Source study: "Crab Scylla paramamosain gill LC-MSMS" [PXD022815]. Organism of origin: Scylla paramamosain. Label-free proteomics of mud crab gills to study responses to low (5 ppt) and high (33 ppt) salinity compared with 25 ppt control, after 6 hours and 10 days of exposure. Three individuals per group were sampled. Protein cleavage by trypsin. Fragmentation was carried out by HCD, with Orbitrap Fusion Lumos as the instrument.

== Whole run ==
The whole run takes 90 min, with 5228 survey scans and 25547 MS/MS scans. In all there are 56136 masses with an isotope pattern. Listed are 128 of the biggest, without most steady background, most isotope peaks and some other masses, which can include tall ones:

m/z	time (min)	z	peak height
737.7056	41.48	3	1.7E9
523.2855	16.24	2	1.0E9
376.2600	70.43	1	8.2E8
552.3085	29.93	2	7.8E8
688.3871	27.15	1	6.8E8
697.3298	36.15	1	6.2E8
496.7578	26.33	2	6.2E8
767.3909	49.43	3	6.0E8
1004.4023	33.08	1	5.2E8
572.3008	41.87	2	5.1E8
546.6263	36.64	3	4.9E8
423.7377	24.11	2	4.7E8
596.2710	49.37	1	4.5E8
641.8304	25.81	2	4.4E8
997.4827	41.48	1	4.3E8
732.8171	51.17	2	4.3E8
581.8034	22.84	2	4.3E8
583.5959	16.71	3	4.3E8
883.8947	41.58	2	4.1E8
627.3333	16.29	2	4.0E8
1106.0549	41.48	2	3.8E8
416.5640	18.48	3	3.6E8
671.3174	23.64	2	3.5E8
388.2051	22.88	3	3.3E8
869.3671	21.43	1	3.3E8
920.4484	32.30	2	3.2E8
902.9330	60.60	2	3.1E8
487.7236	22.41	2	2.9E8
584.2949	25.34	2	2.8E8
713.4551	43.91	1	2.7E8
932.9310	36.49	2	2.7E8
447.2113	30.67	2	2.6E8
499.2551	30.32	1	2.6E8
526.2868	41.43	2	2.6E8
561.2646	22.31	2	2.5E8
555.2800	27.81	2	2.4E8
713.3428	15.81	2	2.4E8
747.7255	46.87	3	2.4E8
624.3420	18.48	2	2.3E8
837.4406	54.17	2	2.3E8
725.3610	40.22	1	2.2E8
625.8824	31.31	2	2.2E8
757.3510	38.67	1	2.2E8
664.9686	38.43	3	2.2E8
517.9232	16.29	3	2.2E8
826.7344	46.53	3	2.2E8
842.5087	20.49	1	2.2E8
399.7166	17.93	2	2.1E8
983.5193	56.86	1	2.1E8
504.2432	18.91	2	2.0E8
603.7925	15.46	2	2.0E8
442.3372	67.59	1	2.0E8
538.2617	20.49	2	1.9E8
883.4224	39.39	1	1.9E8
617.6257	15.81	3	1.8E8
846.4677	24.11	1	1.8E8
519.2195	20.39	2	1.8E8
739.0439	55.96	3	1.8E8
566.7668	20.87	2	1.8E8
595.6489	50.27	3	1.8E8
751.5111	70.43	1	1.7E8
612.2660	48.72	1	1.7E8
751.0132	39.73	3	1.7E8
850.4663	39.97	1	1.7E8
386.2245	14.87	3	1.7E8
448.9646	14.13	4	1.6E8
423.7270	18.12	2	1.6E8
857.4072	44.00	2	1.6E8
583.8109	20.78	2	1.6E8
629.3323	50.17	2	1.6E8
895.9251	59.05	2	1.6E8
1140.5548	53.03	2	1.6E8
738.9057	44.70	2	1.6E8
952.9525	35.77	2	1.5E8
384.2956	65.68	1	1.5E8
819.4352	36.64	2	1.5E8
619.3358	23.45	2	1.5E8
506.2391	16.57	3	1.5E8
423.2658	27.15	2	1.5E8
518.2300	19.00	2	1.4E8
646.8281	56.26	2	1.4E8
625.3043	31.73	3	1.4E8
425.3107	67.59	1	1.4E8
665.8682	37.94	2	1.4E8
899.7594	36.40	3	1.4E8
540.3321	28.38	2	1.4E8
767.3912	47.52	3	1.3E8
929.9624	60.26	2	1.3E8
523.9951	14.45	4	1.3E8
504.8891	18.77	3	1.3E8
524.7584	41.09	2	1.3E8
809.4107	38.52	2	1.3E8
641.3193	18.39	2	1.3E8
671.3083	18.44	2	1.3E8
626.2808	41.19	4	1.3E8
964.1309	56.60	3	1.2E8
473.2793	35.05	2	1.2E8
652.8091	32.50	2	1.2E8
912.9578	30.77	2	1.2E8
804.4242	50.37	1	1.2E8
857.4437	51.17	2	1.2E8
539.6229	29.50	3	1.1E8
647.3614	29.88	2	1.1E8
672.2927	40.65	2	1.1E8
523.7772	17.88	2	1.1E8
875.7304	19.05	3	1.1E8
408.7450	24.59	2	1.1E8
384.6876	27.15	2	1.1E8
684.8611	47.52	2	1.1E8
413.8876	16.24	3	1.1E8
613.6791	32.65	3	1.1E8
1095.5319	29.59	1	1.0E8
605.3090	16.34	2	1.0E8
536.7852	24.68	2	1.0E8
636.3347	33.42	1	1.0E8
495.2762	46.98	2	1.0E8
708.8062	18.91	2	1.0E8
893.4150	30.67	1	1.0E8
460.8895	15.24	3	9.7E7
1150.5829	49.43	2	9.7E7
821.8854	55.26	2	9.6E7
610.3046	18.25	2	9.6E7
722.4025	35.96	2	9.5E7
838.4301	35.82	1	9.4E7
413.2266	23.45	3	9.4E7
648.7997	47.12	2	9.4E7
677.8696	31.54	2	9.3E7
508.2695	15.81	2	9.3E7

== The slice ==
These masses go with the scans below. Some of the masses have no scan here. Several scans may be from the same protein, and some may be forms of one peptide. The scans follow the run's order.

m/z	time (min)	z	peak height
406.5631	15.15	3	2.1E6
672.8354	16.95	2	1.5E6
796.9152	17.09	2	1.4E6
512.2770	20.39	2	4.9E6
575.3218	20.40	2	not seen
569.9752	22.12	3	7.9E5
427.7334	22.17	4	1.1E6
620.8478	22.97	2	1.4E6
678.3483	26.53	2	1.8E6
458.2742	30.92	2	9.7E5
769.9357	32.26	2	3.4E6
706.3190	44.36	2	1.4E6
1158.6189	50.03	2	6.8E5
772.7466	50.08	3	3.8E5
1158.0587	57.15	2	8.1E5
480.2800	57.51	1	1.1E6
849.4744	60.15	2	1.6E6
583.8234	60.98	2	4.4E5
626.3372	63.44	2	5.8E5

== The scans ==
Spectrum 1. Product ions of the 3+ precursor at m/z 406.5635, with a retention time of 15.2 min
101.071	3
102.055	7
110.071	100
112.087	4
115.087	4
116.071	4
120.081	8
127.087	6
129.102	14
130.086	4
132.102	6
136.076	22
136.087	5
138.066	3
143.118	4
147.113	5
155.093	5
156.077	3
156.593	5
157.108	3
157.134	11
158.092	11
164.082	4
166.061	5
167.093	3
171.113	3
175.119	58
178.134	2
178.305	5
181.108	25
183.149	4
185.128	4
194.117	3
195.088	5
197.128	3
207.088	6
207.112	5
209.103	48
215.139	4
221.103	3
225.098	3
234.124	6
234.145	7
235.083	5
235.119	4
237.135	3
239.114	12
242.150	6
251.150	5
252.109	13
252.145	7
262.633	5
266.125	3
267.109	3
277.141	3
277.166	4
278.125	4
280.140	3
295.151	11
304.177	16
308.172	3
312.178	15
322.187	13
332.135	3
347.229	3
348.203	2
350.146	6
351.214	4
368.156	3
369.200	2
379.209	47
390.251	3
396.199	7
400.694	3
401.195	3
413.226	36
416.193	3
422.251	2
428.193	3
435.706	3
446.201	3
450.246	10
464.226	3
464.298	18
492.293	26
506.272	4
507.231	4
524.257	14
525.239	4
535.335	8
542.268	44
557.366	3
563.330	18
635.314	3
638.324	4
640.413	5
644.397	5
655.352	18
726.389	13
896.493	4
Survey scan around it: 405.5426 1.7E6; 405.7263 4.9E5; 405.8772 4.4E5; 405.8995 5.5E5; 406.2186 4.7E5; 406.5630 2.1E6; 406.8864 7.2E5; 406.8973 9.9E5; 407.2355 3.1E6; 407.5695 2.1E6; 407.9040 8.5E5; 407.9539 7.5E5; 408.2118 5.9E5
Identified fragments:
y1	175.119
y2	312.178
y2 2+	156.593
y3	413.226
y4	542.268
y5	655.352
y6	726.389
y8	896.493
b2	209.103
b3	322.187
b4	379.209
b5	492.293
b6	563.330
y1-H2O	157.108
y1-NH3	158.092
y2-NH3	295.151
y3-NH3	396.199
y4-H2O	524.257
y4-NH3	525.239
y4-H2O 2+	262.633
y5-NH3	638.324
b3-H2O	304.177
a2	181.108
a4	351.214
a5	464.298
a6	535.335
IG-CO internal	143.118
AI-CO internal	157.134
IG internal	171.113
AI internal	185.128
TH-H2O internal	221.103
TH internal	239.114
AIG internal	242.150
ETH-H2O internal	350.146
ETH internal	368.156
imm. E	102.055
imm. H	110.071
imm. R-NH3	112.087
Ranking: {"HAIGIALETHR": "99%"}
Protein: 26S proteasome non-ATPase regulatory subunit 1 (O3P69_005258, A0AAW0U7H2)

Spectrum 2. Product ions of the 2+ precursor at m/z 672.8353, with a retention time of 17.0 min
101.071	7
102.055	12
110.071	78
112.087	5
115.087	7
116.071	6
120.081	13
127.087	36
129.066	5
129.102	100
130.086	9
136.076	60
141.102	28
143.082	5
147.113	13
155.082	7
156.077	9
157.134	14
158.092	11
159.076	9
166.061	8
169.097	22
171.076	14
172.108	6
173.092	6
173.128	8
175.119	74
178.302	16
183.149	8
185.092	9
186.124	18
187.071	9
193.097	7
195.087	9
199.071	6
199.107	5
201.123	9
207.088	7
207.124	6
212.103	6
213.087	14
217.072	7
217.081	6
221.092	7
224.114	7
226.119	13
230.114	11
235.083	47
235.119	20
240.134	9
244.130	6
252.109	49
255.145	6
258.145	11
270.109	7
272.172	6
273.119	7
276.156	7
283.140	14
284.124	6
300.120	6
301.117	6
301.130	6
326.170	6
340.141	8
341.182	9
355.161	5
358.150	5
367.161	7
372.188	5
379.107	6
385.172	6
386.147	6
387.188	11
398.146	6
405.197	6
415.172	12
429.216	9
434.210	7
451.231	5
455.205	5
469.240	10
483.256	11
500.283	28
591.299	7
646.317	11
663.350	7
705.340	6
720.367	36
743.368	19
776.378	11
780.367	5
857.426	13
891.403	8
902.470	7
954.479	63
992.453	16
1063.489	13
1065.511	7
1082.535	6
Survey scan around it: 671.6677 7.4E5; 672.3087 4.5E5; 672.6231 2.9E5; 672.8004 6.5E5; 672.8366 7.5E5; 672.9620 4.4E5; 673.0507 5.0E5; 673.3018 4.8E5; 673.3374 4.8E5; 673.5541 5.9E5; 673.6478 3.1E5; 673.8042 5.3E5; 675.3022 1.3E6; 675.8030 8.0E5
Identified fragments:
y1	147.113
y2	276.156
y3	405.197
y5	591.299
y6	705.340
y7	776.378
y8	891.403
y9	992.453
y10	1063.489
y1-H2O	129.102
y1-NH3	130.086
y2-H2O	258.145
y3-H2O	387.188
a2	157.134
imm. E	102.055
Ranking: {"ALPATDANSVEEK": "90%"}
Protein: ZP domain-containing protein (O3P69_014803, A0AAW0TXW9)

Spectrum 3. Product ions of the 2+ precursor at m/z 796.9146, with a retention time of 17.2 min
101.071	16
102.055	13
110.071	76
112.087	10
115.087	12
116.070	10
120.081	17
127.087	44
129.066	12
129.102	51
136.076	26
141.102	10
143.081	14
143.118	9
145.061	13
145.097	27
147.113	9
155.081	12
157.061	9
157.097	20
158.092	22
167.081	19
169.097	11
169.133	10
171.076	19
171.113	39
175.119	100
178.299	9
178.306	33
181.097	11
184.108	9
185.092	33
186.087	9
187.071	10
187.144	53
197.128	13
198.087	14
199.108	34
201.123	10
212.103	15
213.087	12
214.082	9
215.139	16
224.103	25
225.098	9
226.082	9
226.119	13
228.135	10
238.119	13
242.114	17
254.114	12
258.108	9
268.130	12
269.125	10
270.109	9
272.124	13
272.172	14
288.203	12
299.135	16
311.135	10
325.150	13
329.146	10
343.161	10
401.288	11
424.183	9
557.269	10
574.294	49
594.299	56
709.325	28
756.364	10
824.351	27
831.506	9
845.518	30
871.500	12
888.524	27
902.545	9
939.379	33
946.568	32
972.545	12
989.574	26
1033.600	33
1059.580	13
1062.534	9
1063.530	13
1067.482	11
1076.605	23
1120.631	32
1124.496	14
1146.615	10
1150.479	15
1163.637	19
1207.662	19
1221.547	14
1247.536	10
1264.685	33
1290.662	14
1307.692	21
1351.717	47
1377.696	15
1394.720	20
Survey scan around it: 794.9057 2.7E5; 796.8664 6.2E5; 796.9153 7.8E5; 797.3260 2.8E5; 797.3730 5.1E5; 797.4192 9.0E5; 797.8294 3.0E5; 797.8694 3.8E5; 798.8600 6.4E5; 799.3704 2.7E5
Identified fragments:
y1	175.119
y2	288.203
y3	401.288
y7	831.506
y8	888.524
y9	989.574
y10	1076.605
y11	1163.637
y13	1307.692
y14	1394.720
b2	199.108
b4	343.161
y1-NH3	158.092
y8-NH3	871.500
y9-NH3	972.545
y10-NH3	1059.580
y11-NH3	1146.615
y13-NH3	1290.662
y14-NH3	1377.696
b2-H2O	181.097
b3-H2O	268.130
b4-H2O	325.150
a2	171.113
PSG-H2O internal	224.103
PSG internal	242.114
PSGS internal	329.146
imm. R-NH3	112.087
Ranking: {"TPSGSSSTGGTTK[Carbamyl]IIR": "85%"}
Protein: Uncharacterized protein (O3P69_020071, A0AAW0TKJ7)

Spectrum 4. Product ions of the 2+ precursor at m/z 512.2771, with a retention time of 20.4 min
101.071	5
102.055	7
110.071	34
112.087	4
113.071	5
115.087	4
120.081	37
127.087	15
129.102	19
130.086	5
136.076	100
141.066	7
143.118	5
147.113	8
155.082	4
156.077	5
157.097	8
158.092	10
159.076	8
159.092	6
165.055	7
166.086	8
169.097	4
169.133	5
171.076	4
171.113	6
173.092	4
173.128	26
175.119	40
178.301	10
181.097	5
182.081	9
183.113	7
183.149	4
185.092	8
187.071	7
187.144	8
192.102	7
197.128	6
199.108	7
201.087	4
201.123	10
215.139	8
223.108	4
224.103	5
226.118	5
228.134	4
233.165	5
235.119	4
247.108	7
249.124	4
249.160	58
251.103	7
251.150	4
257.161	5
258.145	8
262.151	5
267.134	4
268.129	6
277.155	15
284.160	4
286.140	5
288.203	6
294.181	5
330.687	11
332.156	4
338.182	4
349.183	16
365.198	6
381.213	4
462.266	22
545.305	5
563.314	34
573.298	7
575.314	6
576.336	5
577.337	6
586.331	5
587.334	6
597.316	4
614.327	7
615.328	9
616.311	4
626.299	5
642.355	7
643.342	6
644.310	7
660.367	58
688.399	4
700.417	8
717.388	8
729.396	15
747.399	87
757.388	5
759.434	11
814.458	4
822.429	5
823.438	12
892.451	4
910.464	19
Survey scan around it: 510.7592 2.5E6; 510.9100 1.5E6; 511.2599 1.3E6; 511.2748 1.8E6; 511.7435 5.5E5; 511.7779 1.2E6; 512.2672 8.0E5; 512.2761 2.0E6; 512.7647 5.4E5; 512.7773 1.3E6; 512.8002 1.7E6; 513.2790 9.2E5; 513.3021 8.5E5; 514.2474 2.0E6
Identified fragments:
y1	175.119
y2	262.151
y3	349.183
y4	462.266
y5	563.314
y6	660.367
y6 2+	330.687
y7	747.399
y8	910.464
b2	277.155
y1-NH3	158.092
y3-NH3	332.156
y5-H2O	545.305
y6-H2O	642.355
y6-NH3	643.342
y7-H2O 2+	365.198
y8-H2O	892.451
a2	249.160
SP-CO internal	157.097
PT-CO internal	171.113
LS-CO internal	173.128
PT-H2O internal	181.097
LS-H2O internal	183.113
SP internal	185.092
TL-CO internal	187.144
TL-H2O internal	197.128
PT internal	199.108
LS internal	201.123
TL internal	215.139
YS-CO internal	223.108
YS internal	251.103
SPT-H2O internal	268.129
SPT internal	286.140
imm. R-NH3	112.087
imm. Y	136.076
Ranking: {"LYSPTLSSR": "99%"}
Protein: Uncharacterized protein (O3P69_020071, A0AAW0TKJ7)

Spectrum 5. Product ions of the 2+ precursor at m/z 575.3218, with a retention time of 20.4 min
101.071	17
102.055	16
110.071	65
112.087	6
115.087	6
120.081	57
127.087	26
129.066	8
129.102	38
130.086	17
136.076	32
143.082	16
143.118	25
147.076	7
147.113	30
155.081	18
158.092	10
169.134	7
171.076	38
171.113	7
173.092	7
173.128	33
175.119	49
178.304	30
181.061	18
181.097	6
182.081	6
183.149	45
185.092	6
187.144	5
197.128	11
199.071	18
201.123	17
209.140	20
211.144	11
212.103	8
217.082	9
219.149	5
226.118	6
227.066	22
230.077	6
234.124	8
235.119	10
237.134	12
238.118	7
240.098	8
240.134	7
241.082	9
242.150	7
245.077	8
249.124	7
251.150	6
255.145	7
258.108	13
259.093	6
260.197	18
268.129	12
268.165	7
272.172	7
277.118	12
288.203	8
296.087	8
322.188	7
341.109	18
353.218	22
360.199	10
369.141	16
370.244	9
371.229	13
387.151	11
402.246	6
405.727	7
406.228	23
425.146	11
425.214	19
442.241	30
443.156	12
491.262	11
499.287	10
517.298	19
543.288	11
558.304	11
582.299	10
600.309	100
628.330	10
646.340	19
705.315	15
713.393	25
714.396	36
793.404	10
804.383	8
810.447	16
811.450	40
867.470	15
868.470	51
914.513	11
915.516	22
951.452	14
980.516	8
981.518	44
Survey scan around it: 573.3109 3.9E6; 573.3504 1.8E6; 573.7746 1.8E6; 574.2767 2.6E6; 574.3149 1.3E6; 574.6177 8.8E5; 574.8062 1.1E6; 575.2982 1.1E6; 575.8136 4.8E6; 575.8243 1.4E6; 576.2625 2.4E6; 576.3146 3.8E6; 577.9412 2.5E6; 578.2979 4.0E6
Identified fragments: none
Ranking: no confident match

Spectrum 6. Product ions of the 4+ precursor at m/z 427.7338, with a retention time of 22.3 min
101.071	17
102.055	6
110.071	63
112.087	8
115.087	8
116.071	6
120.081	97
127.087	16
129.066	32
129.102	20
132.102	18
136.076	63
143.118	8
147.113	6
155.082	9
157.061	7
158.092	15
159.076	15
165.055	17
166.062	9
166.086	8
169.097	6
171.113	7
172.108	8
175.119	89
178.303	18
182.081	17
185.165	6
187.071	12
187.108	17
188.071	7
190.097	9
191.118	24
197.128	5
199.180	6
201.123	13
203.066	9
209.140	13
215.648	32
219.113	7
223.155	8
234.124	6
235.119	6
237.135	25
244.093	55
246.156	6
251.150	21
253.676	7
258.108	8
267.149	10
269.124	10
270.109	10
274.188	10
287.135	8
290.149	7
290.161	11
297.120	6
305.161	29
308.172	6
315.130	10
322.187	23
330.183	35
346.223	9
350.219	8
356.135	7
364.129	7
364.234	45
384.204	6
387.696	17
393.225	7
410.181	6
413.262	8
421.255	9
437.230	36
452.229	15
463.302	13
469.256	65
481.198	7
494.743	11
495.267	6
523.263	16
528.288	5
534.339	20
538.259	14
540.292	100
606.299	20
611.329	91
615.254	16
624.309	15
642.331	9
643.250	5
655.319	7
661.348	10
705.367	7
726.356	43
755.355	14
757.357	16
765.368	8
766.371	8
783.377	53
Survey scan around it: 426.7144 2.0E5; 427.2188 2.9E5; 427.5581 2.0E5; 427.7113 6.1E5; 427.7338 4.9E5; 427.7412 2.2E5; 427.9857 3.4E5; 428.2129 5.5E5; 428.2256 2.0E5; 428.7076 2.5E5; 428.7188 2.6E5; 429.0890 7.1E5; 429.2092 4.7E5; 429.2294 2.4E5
Identified fragments:
y1	175.119
y3 2+	215.648
y5 2+	330.183
y6 2+	387.696
y7 2+	437.230
y8 2+	494.743
y9 2+	538.259
b3	364.234
b4	463.302
b5	534.339
y1-NH3	158.092
y3-NH3	413.262
y4-NH3	528.288
y5-NH3	642.331
y6-NH3	757.357
b3-H2O	346.223
a2	199.180
HVA internal	308.172
LHV internal	350.219
LHVA internal	421.255
imm. H	110.071
imm. R-NH3	112.087
Ranking: {"LLHVAVSDVDNDVRR": "98%"}
Protein: 26S proteasome non-ATPase regulatory subunit 1 (O3P69_005258, A0AAW0U7H2)

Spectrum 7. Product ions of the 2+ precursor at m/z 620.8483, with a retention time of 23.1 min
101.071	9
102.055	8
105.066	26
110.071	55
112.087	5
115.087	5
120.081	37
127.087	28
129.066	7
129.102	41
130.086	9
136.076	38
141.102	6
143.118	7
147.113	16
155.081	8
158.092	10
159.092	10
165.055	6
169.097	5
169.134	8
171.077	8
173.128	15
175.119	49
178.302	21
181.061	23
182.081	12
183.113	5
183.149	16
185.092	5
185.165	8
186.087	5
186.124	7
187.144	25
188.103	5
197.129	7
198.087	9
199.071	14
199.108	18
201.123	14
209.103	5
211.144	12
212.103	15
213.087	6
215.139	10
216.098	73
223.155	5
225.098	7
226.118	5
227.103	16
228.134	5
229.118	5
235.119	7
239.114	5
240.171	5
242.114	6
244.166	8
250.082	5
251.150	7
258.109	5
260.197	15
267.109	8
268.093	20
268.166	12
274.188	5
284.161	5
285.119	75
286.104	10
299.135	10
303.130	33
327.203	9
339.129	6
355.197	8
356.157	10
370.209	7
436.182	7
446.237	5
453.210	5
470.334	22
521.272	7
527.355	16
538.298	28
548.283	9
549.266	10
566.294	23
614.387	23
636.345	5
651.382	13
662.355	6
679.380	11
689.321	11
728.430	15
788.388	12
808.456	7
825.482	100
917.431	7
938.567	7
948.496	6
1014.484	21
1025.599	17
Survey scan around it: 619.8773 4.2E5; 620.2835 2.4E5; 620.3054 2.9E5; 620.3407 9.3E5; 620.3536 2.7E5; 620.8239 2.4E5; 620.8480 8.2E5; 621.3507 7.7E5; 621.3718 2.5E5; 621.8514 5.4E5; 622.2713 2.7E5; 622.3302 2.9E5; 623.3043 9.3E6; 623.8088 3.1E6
Identified fragments:
y1	147.113
y2	260.197
y4	470.334
y5	527.355
y6	614.387
y7	728.430
y8	825.482
y9	938.567
y10	1025.599
b2	216.098
b3	303.130
y1-H2O	129.102
y1-NH3	130.086
y8-NH3	808.456
b2-H2O	198.087
b2-NH3	199.071
b3-H2O	285.119
b3-NH3	286.104
a2	188.103
SGP internal	242.114
GPI internal	268.166
PNS internal	299.135
SGPI internal	355.197
PNSG internal	356.157
PNSGP internal	453.210
PNSGPI internal	566.294
imm. Q	101.071
Ranking: {"SQSLPNSGPIIK": "99%"}
Protein: Uncharacterized protein (O3P69_020071, A0AAW0TKJ7)

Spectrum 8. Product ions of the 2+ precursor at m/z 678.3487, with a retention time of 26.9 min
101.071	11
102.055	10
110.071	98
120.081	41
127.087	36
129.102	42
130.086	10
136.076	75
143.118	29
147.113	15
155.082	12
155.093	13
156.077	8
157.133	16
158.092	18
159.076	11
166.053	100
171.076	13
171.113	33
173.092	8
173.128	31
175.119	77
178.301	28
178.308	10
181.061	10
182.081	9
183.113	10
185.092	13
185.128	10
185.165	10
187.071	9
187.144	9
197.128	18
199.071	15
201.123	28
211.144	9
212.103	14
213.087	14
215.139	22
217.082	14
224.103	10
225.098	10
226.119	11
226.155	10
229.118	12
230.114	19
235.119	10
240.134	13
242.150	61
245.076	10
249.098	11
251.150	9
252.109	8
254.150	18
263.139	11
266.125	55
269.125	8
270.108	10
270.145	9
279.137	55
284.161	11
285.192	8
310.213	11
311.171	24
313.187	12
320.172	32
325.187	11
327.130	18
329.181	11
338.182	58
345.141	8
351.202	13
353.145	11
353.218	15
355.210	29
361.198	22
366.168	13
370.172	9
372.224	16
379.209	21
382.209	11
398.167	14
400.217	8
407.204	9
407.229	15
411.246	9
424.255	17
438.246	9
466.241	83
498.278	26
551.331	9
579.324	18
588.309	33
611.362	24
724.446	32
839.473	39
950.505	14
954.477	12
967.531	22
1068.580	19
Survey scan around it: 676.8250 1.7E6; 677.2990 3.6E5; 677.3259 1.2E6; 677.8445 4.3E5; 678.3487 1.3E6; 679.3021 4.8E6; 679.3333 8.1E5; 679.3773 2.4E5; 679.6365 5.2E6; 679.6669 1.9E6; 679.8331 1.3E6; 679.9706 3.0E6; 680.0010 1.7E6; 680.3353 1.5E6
Identified fragments:
y1	175.119
y3	411.246
y4	498.278
y5	611.362
y6	724.446
y7	839.473
y8	967.531
y9	1068.580
b2	217.082
y1-NH3	158.092
y8-NH3	950.505
b2-H2O	199.071
b3-H2O	270.108
a1	102.055
LSH-H2O internal	320.172
TQD-H2O internal	327.130
LSH internal	338.182
TQD internal	345.141
imm. Q	101.071
imm. H	110.071
Ranking: {"ESATQDLLSHVR": "99%"}
Protein: 26S proteasome non-ATPase regulatory subunit 1 (O3P69_005258, A0AAW0U7H2)

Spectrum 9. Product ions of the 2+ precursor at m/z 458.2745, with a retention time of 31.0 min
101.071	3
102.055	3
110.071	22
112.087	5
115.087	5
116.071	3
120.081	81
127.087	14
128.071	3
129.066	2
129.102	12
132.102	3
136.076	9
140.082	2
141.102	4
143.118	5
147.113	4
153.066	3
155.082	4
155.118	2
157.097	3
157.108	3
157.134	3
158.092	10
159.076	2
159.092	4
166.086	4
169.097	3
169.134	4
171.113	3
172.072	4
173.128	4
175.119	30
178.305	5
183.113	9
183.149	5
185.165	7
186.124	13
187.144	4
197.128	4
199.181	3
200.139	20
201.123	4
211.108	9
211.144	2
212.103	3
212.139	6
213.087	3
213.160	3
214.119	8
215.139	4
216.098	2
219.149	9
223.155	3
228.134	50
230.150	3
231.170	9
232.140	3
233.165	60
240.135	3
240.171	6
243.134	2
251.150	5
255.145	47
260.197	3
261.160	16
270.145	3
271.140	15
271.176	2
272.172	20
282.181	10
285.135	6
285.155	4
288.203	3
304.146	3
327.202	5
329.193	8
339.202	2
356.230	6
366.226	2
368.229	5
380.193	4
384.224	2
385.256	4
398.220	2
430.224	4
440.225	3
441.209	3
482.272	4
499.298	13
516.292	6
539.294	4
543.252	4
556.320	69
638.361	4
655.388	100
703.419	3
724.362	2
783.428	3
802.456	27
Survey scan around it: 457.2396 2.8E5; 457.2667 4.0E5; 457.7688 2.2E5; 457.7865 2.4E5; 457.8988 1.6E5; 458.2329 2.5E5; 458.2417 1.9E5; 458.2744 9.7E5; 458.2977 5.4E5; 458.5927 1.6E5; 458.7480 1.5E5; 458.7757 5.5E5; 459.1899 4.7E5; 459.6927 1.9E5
Identified fragments:
y1	175.119
y2	272.172
y3	385.256
y4	499.298
y5	556.320
y6	655.388
y7	802.456
b2	261.160
y1-H2O	157.108
y1-NH3	158.092
y2-NH3	255.145
y3-NH3	368.229
y4-NH3	482.272
y5-NH3	539.294
y6-NH3	638.361
a2	233.165
VG-CO internal	129.102
VG internal	157.097
GN internal	172.072
LP-CO internal	183.149
NL-CO internal	200.139
LP internal	211.144
NL internal	228.134
VGN internal	271.140
GNL internal	285.155
VGNL internal	384.224
imm. R-NH3	112.087
imm. F	120.081
Ranking: {"LFVGNLPR": "99%"}
Protein: RRM domain-containing protein (O3P69_010246, A0AAW0TSG2)

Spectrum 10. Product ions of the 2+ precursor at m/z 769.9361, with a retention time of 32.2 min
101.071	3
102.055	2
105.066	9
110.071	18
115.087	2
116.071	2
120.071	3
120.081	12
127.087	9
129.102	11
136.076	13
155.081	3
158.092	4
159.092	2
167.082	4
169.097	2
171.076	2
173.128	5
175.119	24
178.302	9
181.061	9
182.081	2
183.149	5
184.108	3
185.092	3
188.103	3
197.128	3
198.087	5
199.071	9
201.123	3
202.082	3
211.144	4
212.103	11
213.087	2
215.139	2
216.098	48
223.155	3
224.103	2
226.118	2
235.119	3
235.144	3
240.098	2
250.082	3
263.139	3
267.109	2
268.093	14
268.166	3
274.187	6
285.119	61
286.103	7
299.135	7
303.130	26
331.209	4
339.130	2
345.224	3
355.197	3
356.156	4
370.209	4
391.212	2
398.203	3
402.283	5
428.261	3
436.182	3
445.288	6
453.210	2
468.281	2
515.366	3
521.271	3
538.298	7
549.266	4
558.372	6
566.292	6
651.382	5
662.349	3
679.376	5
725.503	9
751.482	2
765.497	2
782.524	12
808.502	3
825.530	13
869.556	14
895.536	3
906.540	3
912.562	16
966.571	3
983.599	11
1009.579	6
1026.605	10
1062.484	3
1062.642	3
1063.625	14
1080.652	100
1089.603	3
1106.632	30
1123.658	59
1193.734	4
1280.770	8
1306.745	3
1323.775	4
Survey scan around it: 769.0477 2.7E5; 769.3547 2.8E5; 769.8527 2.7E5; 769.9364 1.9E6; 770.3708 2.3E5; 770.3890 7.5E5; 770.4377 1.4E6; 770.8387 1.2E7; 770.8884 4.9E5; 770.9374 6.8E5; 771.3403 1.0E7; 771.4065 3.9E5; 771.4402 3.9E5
Compared with scan 7, the neutral mass is about 298.18 Da heavier. Shared peaks include scan 7's b2 and b3. Shifted by that mass: scan 7's y1 to 445.288 (y3 here), y2 to 558.372 (y4 here), y5 to 825.530 (y7 here), y6 to 912.562 (y8 here), y7 to 1026.605 (y9 here).
Identified fragments:
y1	175.119
y2	274.187
y3	445.288
y4	558.372
y7	825.530
y8	912.562
y9	1026.605
y10	1123.658
y12	1323.775
b2	216.098
b3	303.130
y1-NH3	158.092
y3-NH3	428.261
y6-NH3	751.482
y7-NH3	808.502
y8-NH3	895.536
y9-NH3	1009.579
y10-NH3	1106.632
y12-NH3	1306.745
b2-H2O	198.087
b2-NH3	199.071
b3-H2O	285.119
b3-NH3	286.103
b4-H2O	398.203
a2	188.103
GP-CO internal	127.087
GP internal	155.081
SL-CO internal	173.128
LP-CO internal	183.149
PN-CO internal	184.108
SL internal	201.123
NS internal	202.082
LP internal	211.144
PN internal	212.103
GPI internal	268.166
PNS internal	299.135
SGPI internal	355.197
PNSG internal	356.156
PNSGP internal	453.210
PNSGPI internal	566.292
imm. Q	101.071
Ranking: {"SQSLPNSGPIIK[Carbamyl]VR": "90%"}
Protein: Uncharacterized protein (O3P69_020071, A0AAW0TKJ7)

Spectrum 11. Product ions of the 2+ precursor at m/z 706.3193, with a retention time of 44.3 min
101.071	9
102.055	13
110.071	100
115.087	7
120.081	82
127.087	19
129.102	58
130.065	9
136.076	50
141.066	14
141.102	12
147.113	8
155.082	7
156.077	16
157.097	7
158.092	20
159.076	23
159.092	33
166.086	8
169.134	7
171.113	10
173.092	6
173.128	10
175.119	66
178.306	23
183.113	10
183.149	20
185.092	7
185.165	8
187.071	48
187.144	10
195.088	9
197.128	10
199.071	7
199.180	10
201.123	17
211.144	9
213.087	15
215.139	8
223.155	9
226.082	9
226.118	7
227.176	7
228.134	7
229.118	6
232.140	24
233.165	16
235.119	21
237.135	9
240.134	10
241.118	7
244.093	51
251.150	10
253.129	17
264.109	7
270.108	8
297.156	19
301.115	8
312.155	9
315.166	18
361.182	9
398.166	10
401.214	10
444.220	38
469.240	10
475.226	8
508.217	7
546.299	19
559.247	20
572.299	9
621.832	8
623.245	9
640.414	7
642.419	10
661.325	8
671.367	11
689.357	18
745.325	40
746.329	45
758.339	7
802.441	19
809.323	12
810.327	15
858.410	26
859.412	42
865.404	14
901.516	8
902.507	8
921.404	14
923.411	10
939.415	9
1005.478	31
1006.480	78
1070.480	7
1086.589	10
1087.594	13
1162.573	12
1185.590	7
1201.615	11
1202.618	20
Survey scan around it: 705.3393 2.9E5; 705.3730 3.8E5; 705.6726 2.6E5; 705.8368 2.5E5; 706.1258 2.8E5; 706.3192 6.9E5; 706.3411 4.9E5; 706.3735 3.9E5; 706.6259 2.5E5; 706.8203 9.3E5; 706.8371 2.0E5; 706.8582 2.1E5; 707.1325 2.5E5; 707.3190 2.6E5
Identified fragments:
y1	175.119
y2	232.140
y3	361.182
y4	508.217
y5	623.245
y6	809.323
b2	187.071
b3	244.093
y1-NH3	158.092
y4-CH4SO	444.220
y5-CH4SO	559.247
y6-CH4SO	745.325
y7-CH4SO	858.410
y8-CH4SO	1005.478
b3-H2O	226.082
a2	159.076
imm. E	102.055
imm. F	120.081
imm. W	159.092
Ranking: {"GEGVFLWDM[Oxidation]EGR": "99%"}
Protein: Ornithine aminotransferase (O3P69_018722, A0AAW0SUL5)

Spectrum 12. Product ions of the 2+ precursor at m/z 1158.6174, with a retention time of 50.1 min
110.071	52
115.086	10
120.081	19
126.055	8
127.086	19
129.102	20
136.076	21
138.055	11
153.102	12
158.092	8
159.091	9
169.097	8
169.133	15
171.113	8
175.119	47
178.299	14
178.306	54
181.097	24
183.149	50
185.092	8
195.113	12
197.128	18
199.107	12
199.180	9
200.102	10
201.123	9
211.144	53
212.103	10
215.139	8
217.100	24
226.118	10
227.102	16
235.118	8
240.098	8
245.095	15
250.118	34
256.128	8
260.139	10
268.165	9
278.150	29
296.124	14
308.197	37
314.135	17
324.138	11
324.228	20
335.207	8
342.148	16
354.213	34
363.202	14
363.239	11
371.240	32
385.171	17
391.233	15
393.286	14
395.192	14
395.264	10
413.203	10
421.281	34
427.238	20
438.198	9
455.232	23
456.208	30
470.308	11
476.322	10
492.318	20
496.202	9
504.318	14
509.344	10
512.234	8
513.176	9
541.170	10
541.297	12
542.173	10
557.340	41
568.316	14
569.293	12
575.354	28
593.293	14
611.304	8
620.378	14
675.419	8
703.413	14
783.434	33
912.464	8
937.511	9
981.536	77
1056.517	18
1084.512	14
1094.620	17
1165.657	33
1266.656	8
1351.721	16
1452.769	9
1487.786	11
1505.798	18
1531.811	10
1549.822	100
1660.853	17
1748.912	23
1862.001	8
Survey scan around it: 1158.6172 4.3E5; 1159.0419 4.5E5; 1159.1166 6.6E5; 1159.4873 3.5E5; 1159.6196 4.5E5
Identified fragments:
y1	175.119
y3	371.240
y4	470.308
y5	557.340
y7	783.434
y9	981.536
y10	1094.620
y11	1165.657
y13	1351.721
y14	1452.769
y15	1549.822
y17	1748.912
y18	1862.001
b2	245.095
b3	342.148
b4	455.232
b5	568.316
y1-NH3	158.092
y3-NH3	354.213
y15-H2O	1531.811
y16-NH3	1660.853
b2-CH4SO	181.097
b3-CH4SO	278.150
b3-H2O	324.138
b4-CH4SO	391.233
b5-CH4SO	504.318
b6-CH4SO	575.354
b7-CH4SO	703.413
a2	217.100
a4	427.238
PTG internal	256.128
PES-H2O internal	296.124
PPL internal	308.197
PES internal	314.135
PLL internal	324.228
PTGE internal	385.171
PLLA internal	395.264
PESV internal	413.203
PPLL internal	421.281
PTGEA internal	456.208
PPLLA internal	492.318
PTPES internal	512.234
PTGEAI internal	569.293
PTPESV internal	611.304
PPLLAQ internal	620.378
Ranking: {"M[Oxidation]PPLLAQPTGEAIPTPESVPVR": "99%"}
Protein: Alpha-endosulfine (O3P69_011638, A0AAW0T6P3)

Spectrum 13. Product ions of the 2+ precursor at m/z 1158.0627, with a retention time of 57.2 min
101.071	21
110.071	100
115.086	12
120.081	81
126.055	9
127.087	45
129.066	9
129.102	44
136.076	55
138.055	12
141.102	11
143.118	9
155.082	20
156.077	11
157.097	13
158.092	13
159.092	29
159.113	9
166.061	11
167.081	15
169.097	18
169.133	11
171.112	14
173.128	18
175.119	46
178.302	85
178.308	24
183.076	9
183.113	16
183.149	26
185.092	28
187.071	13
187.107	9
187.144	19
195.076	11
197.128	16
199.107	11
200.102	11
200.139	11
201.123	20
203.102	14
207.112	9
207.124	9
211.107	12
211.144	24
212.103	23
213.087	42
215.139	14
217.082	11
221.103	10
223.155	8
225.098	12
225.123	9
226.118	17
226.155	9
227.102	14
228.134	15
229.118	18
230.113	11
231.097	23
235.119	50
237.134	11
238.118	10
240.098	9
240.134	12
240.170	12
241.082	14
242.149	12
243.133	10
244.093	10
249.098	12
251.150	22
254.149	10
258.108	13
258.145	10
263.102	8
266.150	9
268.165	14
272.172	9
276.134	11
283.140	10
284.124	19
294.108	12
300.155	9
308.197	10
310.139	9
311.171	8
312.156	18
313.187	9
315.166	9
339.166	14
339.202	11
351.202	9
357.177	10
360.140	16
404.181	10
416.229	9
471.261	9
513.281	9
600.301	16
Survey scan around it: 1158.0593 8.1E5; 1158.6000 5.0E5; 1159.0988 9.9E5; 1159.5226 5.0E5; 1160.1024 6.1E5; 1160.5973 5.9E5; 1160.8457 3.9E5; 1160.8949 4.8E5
Identified fragments: none
Ranking: unassigned

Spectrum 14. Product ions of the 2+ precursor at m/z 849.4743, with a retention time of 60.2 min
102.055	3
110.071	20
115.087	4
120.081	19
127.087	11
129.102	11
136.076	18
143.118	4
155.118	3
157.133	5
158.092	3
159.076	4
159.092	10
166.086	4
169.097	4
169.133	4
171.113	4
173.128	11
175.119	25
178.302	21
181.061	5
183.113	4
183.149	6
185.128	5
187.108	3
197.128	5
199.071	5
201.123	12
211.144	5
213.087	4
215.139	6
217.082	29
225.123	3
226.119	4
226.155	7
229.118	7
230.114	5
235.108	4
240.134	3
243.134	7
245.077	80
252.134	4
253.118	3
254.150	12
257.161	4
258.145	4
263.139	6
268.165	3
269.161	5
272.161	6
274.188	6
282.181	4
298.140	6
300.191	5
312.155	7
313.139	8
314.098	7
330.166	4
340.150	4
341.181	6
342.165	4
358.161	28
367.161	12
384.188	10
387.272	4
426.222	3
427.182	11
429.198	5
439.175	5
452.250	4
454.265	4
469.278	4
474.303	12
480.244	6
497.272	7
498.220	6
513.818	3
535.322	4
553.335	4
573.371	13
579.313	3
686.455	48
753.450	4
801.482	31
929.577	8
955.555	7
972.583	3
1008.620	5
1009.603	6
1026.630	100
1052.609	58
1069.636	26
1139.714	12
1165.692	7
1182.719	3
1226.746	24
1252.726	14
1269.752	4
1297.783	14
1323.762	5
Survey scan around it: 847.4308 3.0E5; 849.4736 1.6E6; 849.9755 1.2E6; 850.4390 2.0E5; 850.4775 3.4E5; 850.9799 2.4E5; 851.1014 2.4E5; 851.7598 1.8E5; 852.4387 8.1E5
Identified fragments:
y1	175.119
y2	274.188
y3	387.272
y4	474.303
y5	573.371
y6	686.455
y7	801.482
y8	972.583
y9	1069.636
y9 2+	535.322
y10	1182.719
y11	1269.752
b2	245.077
b3	358.161
b4	429.198
y1-NH3	158.092
y2-NH3	257.161
y8-NH3	955.555
y9-NH3	1052.609
y10-NH3	1165.692
y11-NH3	1252.726
y12-NH3	1323.762
b3-H2O	340.150
b5-H2O	498.220
a2	217.082
a3	330.166
LA-CO internal	157.133
AS internal	159.076
VS-H2O internal	169.097
SL-CO internal	173.128
SL-H2O internal	183.113
LP-CO internal	183.149
LA internal	185.128
VS internal	187.108
SL internal	201.123
LP internal	211.144
EL-CO internal	215.139
EL-H2O internal	225.123
DI internal	229.118
EL internal	243.134
LAS-H2O internal	254.150
PK[Carbamyl] internal	269.161
LAS internal	272.161
IVS-H2O internal	282.181
IVS internal	300.191
PK[Carbamyl]D internal	384.188
SLPK[Carbamyl] internal	469.278
LPK[Carbamyl]D internal	497.272
imm. E	102.055
Ranking: {"DELASLPK[Carbamyl]DIVSIVR": "75%"}
Protein: Ornithine aminotransferase (O3P69_018722, A0AAW0SUL5), if the peptide is right

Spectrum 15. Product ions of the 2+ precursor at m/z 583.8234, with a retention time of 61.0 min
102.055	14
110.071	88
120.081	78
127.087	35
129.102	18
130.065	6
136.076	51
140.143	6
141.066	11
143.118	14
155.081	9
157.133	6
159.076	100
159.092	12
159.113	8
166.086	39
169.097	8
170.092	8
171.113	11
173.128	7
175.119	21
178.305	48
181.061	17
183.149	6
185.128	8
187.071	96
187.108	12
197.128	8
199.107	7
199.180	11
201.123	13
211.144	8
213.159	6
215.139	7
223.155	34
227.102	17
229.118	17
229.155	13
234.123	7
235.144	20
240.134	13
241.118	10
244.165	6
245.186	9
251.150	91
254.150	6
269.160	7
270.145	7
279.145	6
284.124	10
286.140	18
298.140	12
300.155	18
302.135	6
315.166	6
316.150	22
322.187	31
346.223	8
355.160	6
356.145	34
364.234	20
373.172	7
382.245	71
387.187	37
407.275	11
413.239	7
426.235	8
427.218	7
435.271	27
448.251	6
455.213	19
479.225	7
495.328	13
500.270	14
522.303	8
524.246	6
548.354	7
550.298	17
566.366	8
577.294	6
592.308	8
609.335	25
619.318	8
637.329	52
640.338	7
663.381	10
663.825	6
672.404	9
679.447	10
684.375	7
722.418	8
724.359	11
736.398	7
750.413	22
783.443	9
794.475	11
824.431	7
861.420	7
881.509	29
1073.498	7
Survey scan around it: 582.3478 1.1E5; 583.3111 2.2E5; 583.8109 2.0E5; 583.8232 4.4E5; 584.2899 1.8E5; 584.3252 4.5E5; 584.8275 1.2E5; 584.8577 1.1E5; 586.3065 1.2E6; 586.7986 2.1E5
Identified fragments:
y2	245.186
y3	382.245
y4	495.328
y5	566.366
y6	679.447
y7	794.475
y8	881.509
b2	187.071
b3	286.140
b4	373.172
y3-H2O	364.234
b4-H2O	355.160
a2	159.076
VSD-H2O internal	284.124
SDL-H2O internal	298.140
DLA internal	300.155
VSD internal	302.135
SDL internal	316.150
ALH internal	322.187
SDLA internal	387.187
DLAL internal	413.239
LALH internal	435.271
imm. H	110.071
Ranking: {"DAVSDLALHLL": "99%"}
Protein: T-complex protein 1 subunit delta (O3P69_003901, A0AAW0UE47)

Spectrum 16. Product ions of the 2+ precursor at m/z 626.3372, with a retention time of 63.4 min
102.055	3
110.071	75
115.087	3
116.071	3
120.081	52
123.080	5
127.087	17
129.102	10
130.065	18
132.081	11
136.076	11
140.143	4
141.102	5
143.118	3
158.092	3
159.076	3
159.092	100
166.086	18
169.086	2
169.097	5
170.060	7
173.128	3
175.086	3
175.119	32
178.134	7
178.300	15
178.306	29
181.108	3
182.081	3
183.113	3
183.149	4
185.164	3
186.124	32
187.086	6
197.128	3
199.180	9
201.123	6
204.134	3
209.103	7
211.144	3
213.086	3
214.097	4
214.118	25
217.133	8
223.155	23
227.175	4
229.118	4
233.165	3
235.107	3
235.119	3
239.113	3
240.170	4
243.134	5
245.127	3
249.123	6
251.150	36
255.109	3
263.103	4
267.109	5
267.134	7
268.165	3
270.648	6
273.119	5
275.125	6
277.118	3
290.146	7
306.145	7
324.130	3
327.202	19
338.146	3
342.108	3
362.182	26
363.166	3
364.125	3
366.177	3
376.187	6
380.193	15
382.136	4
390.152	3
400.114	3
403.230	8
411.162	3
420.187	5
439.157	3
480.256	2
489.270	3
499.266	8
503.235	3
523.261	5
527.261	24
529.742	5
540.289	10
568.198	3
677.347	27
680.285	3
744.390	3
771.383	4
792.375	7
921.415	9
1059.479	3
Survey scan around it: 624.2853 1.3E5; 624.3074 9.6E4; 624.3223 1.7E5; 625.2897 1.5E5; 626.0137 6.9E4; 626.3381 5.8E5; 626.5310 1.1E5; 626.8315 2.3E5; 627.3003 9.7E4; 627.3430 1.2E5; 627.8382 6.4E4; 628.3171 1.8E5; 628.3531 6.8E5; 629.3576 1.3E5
Identified fragments: none
Ranking: no confident match

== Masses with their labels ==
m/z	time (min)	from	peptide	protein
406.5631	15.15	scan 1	HAIGIALETHR	26S proteasome non-ATPase regulatory subunit 1 (A0AAW0U7H2)
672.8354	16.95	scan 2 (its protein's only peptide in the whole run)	ALPATDANSVEEK	ZP domain-containing protein (A0AAW0TXW9) (rests on one peptide)
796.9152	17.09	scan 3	TPSGSSSTGGTTK[Carbamyl]IIR	Uncharacterized protein (A0AAW0TKJ7)
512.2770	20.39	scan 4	LYSPTLSSR	Uncharacterized protein (A0AAW0TKJ7)
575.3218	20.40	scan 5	unknown	-
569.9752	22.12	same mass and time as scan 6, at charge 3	LLHVAVSDVDNDVRR	26S proteasome non-ATPase regulatory subunit 1 (A0AAW0U7H2)
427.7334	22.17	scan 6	LLHVAVSDVDNDVRR	26S proteasome non-ATPase regulatory subunit 1 (A0AAW0U7H2)
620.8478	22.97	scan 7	SQSLPNSGPIIK	Uncharacterized protein (A0AAW0TKJ7)
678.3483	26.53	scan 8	ESATQDLLSHVR	26S proteasome non-ATPase regulatory subunit 1 (A0AAW0U7H2)
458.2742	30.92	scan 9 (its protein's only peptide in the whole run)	LFVGNLPR	RRM domain-containing protein (A0AAW0TSG2) (rests on one peptide)
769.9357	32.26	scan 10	SQSLPNSGPIIK[Carbamyl]VR	Uncharacterized protein (A0AAW0TKJ7)
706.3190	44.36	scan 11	GEGVFLWDM[Oxidation]EGR	Ornithine aminotransferase (A0AAW0SUL5)
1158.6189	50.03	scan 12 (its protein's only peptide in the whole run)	M[Oxidation]PPLLAQPTGEAIPTPESVPVR	Alpha-endosulfine (A0AAW0T6P3) (rests on one peptide)
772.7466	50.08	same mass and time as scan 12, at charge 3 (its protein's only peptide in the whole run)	M[Oxidation]PPLLAQPTGEAIPTPESVPVR	Alpha-endosulfine (A0AAW0T6P3) (rests on one peptide)
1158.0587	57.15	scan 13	unknown	-
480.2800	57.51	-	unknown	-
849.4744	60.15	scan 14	DELASLPK[Carbamyl]DIVSIVR (uncertain)	Ornithine aminotransferase (A0AAW0SUL5), if the peptide is right
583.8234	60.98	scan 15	DAVSDLALHLL	T-complex protein 1 subunit delta (A0AAW0UE47)
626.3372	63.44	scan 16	unknown	-

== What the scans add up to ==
- Scans 1, 6 and 8: 3 peptides of 26S proteasome non-ATPase regulatory subunit 1 (O3P69_005258, A0AAW0U7H2). These scans cover residues 144-154, 257-268 and 639-653 of its 1003 residues.
- Scans 3, 4, 7 and 10: 4 peptides of Uncharacterized protein (O3P69_020071, A0AAW0TKJ7). These scans cover residues 26-39, 192-200 and 281-296 of its 321 residues.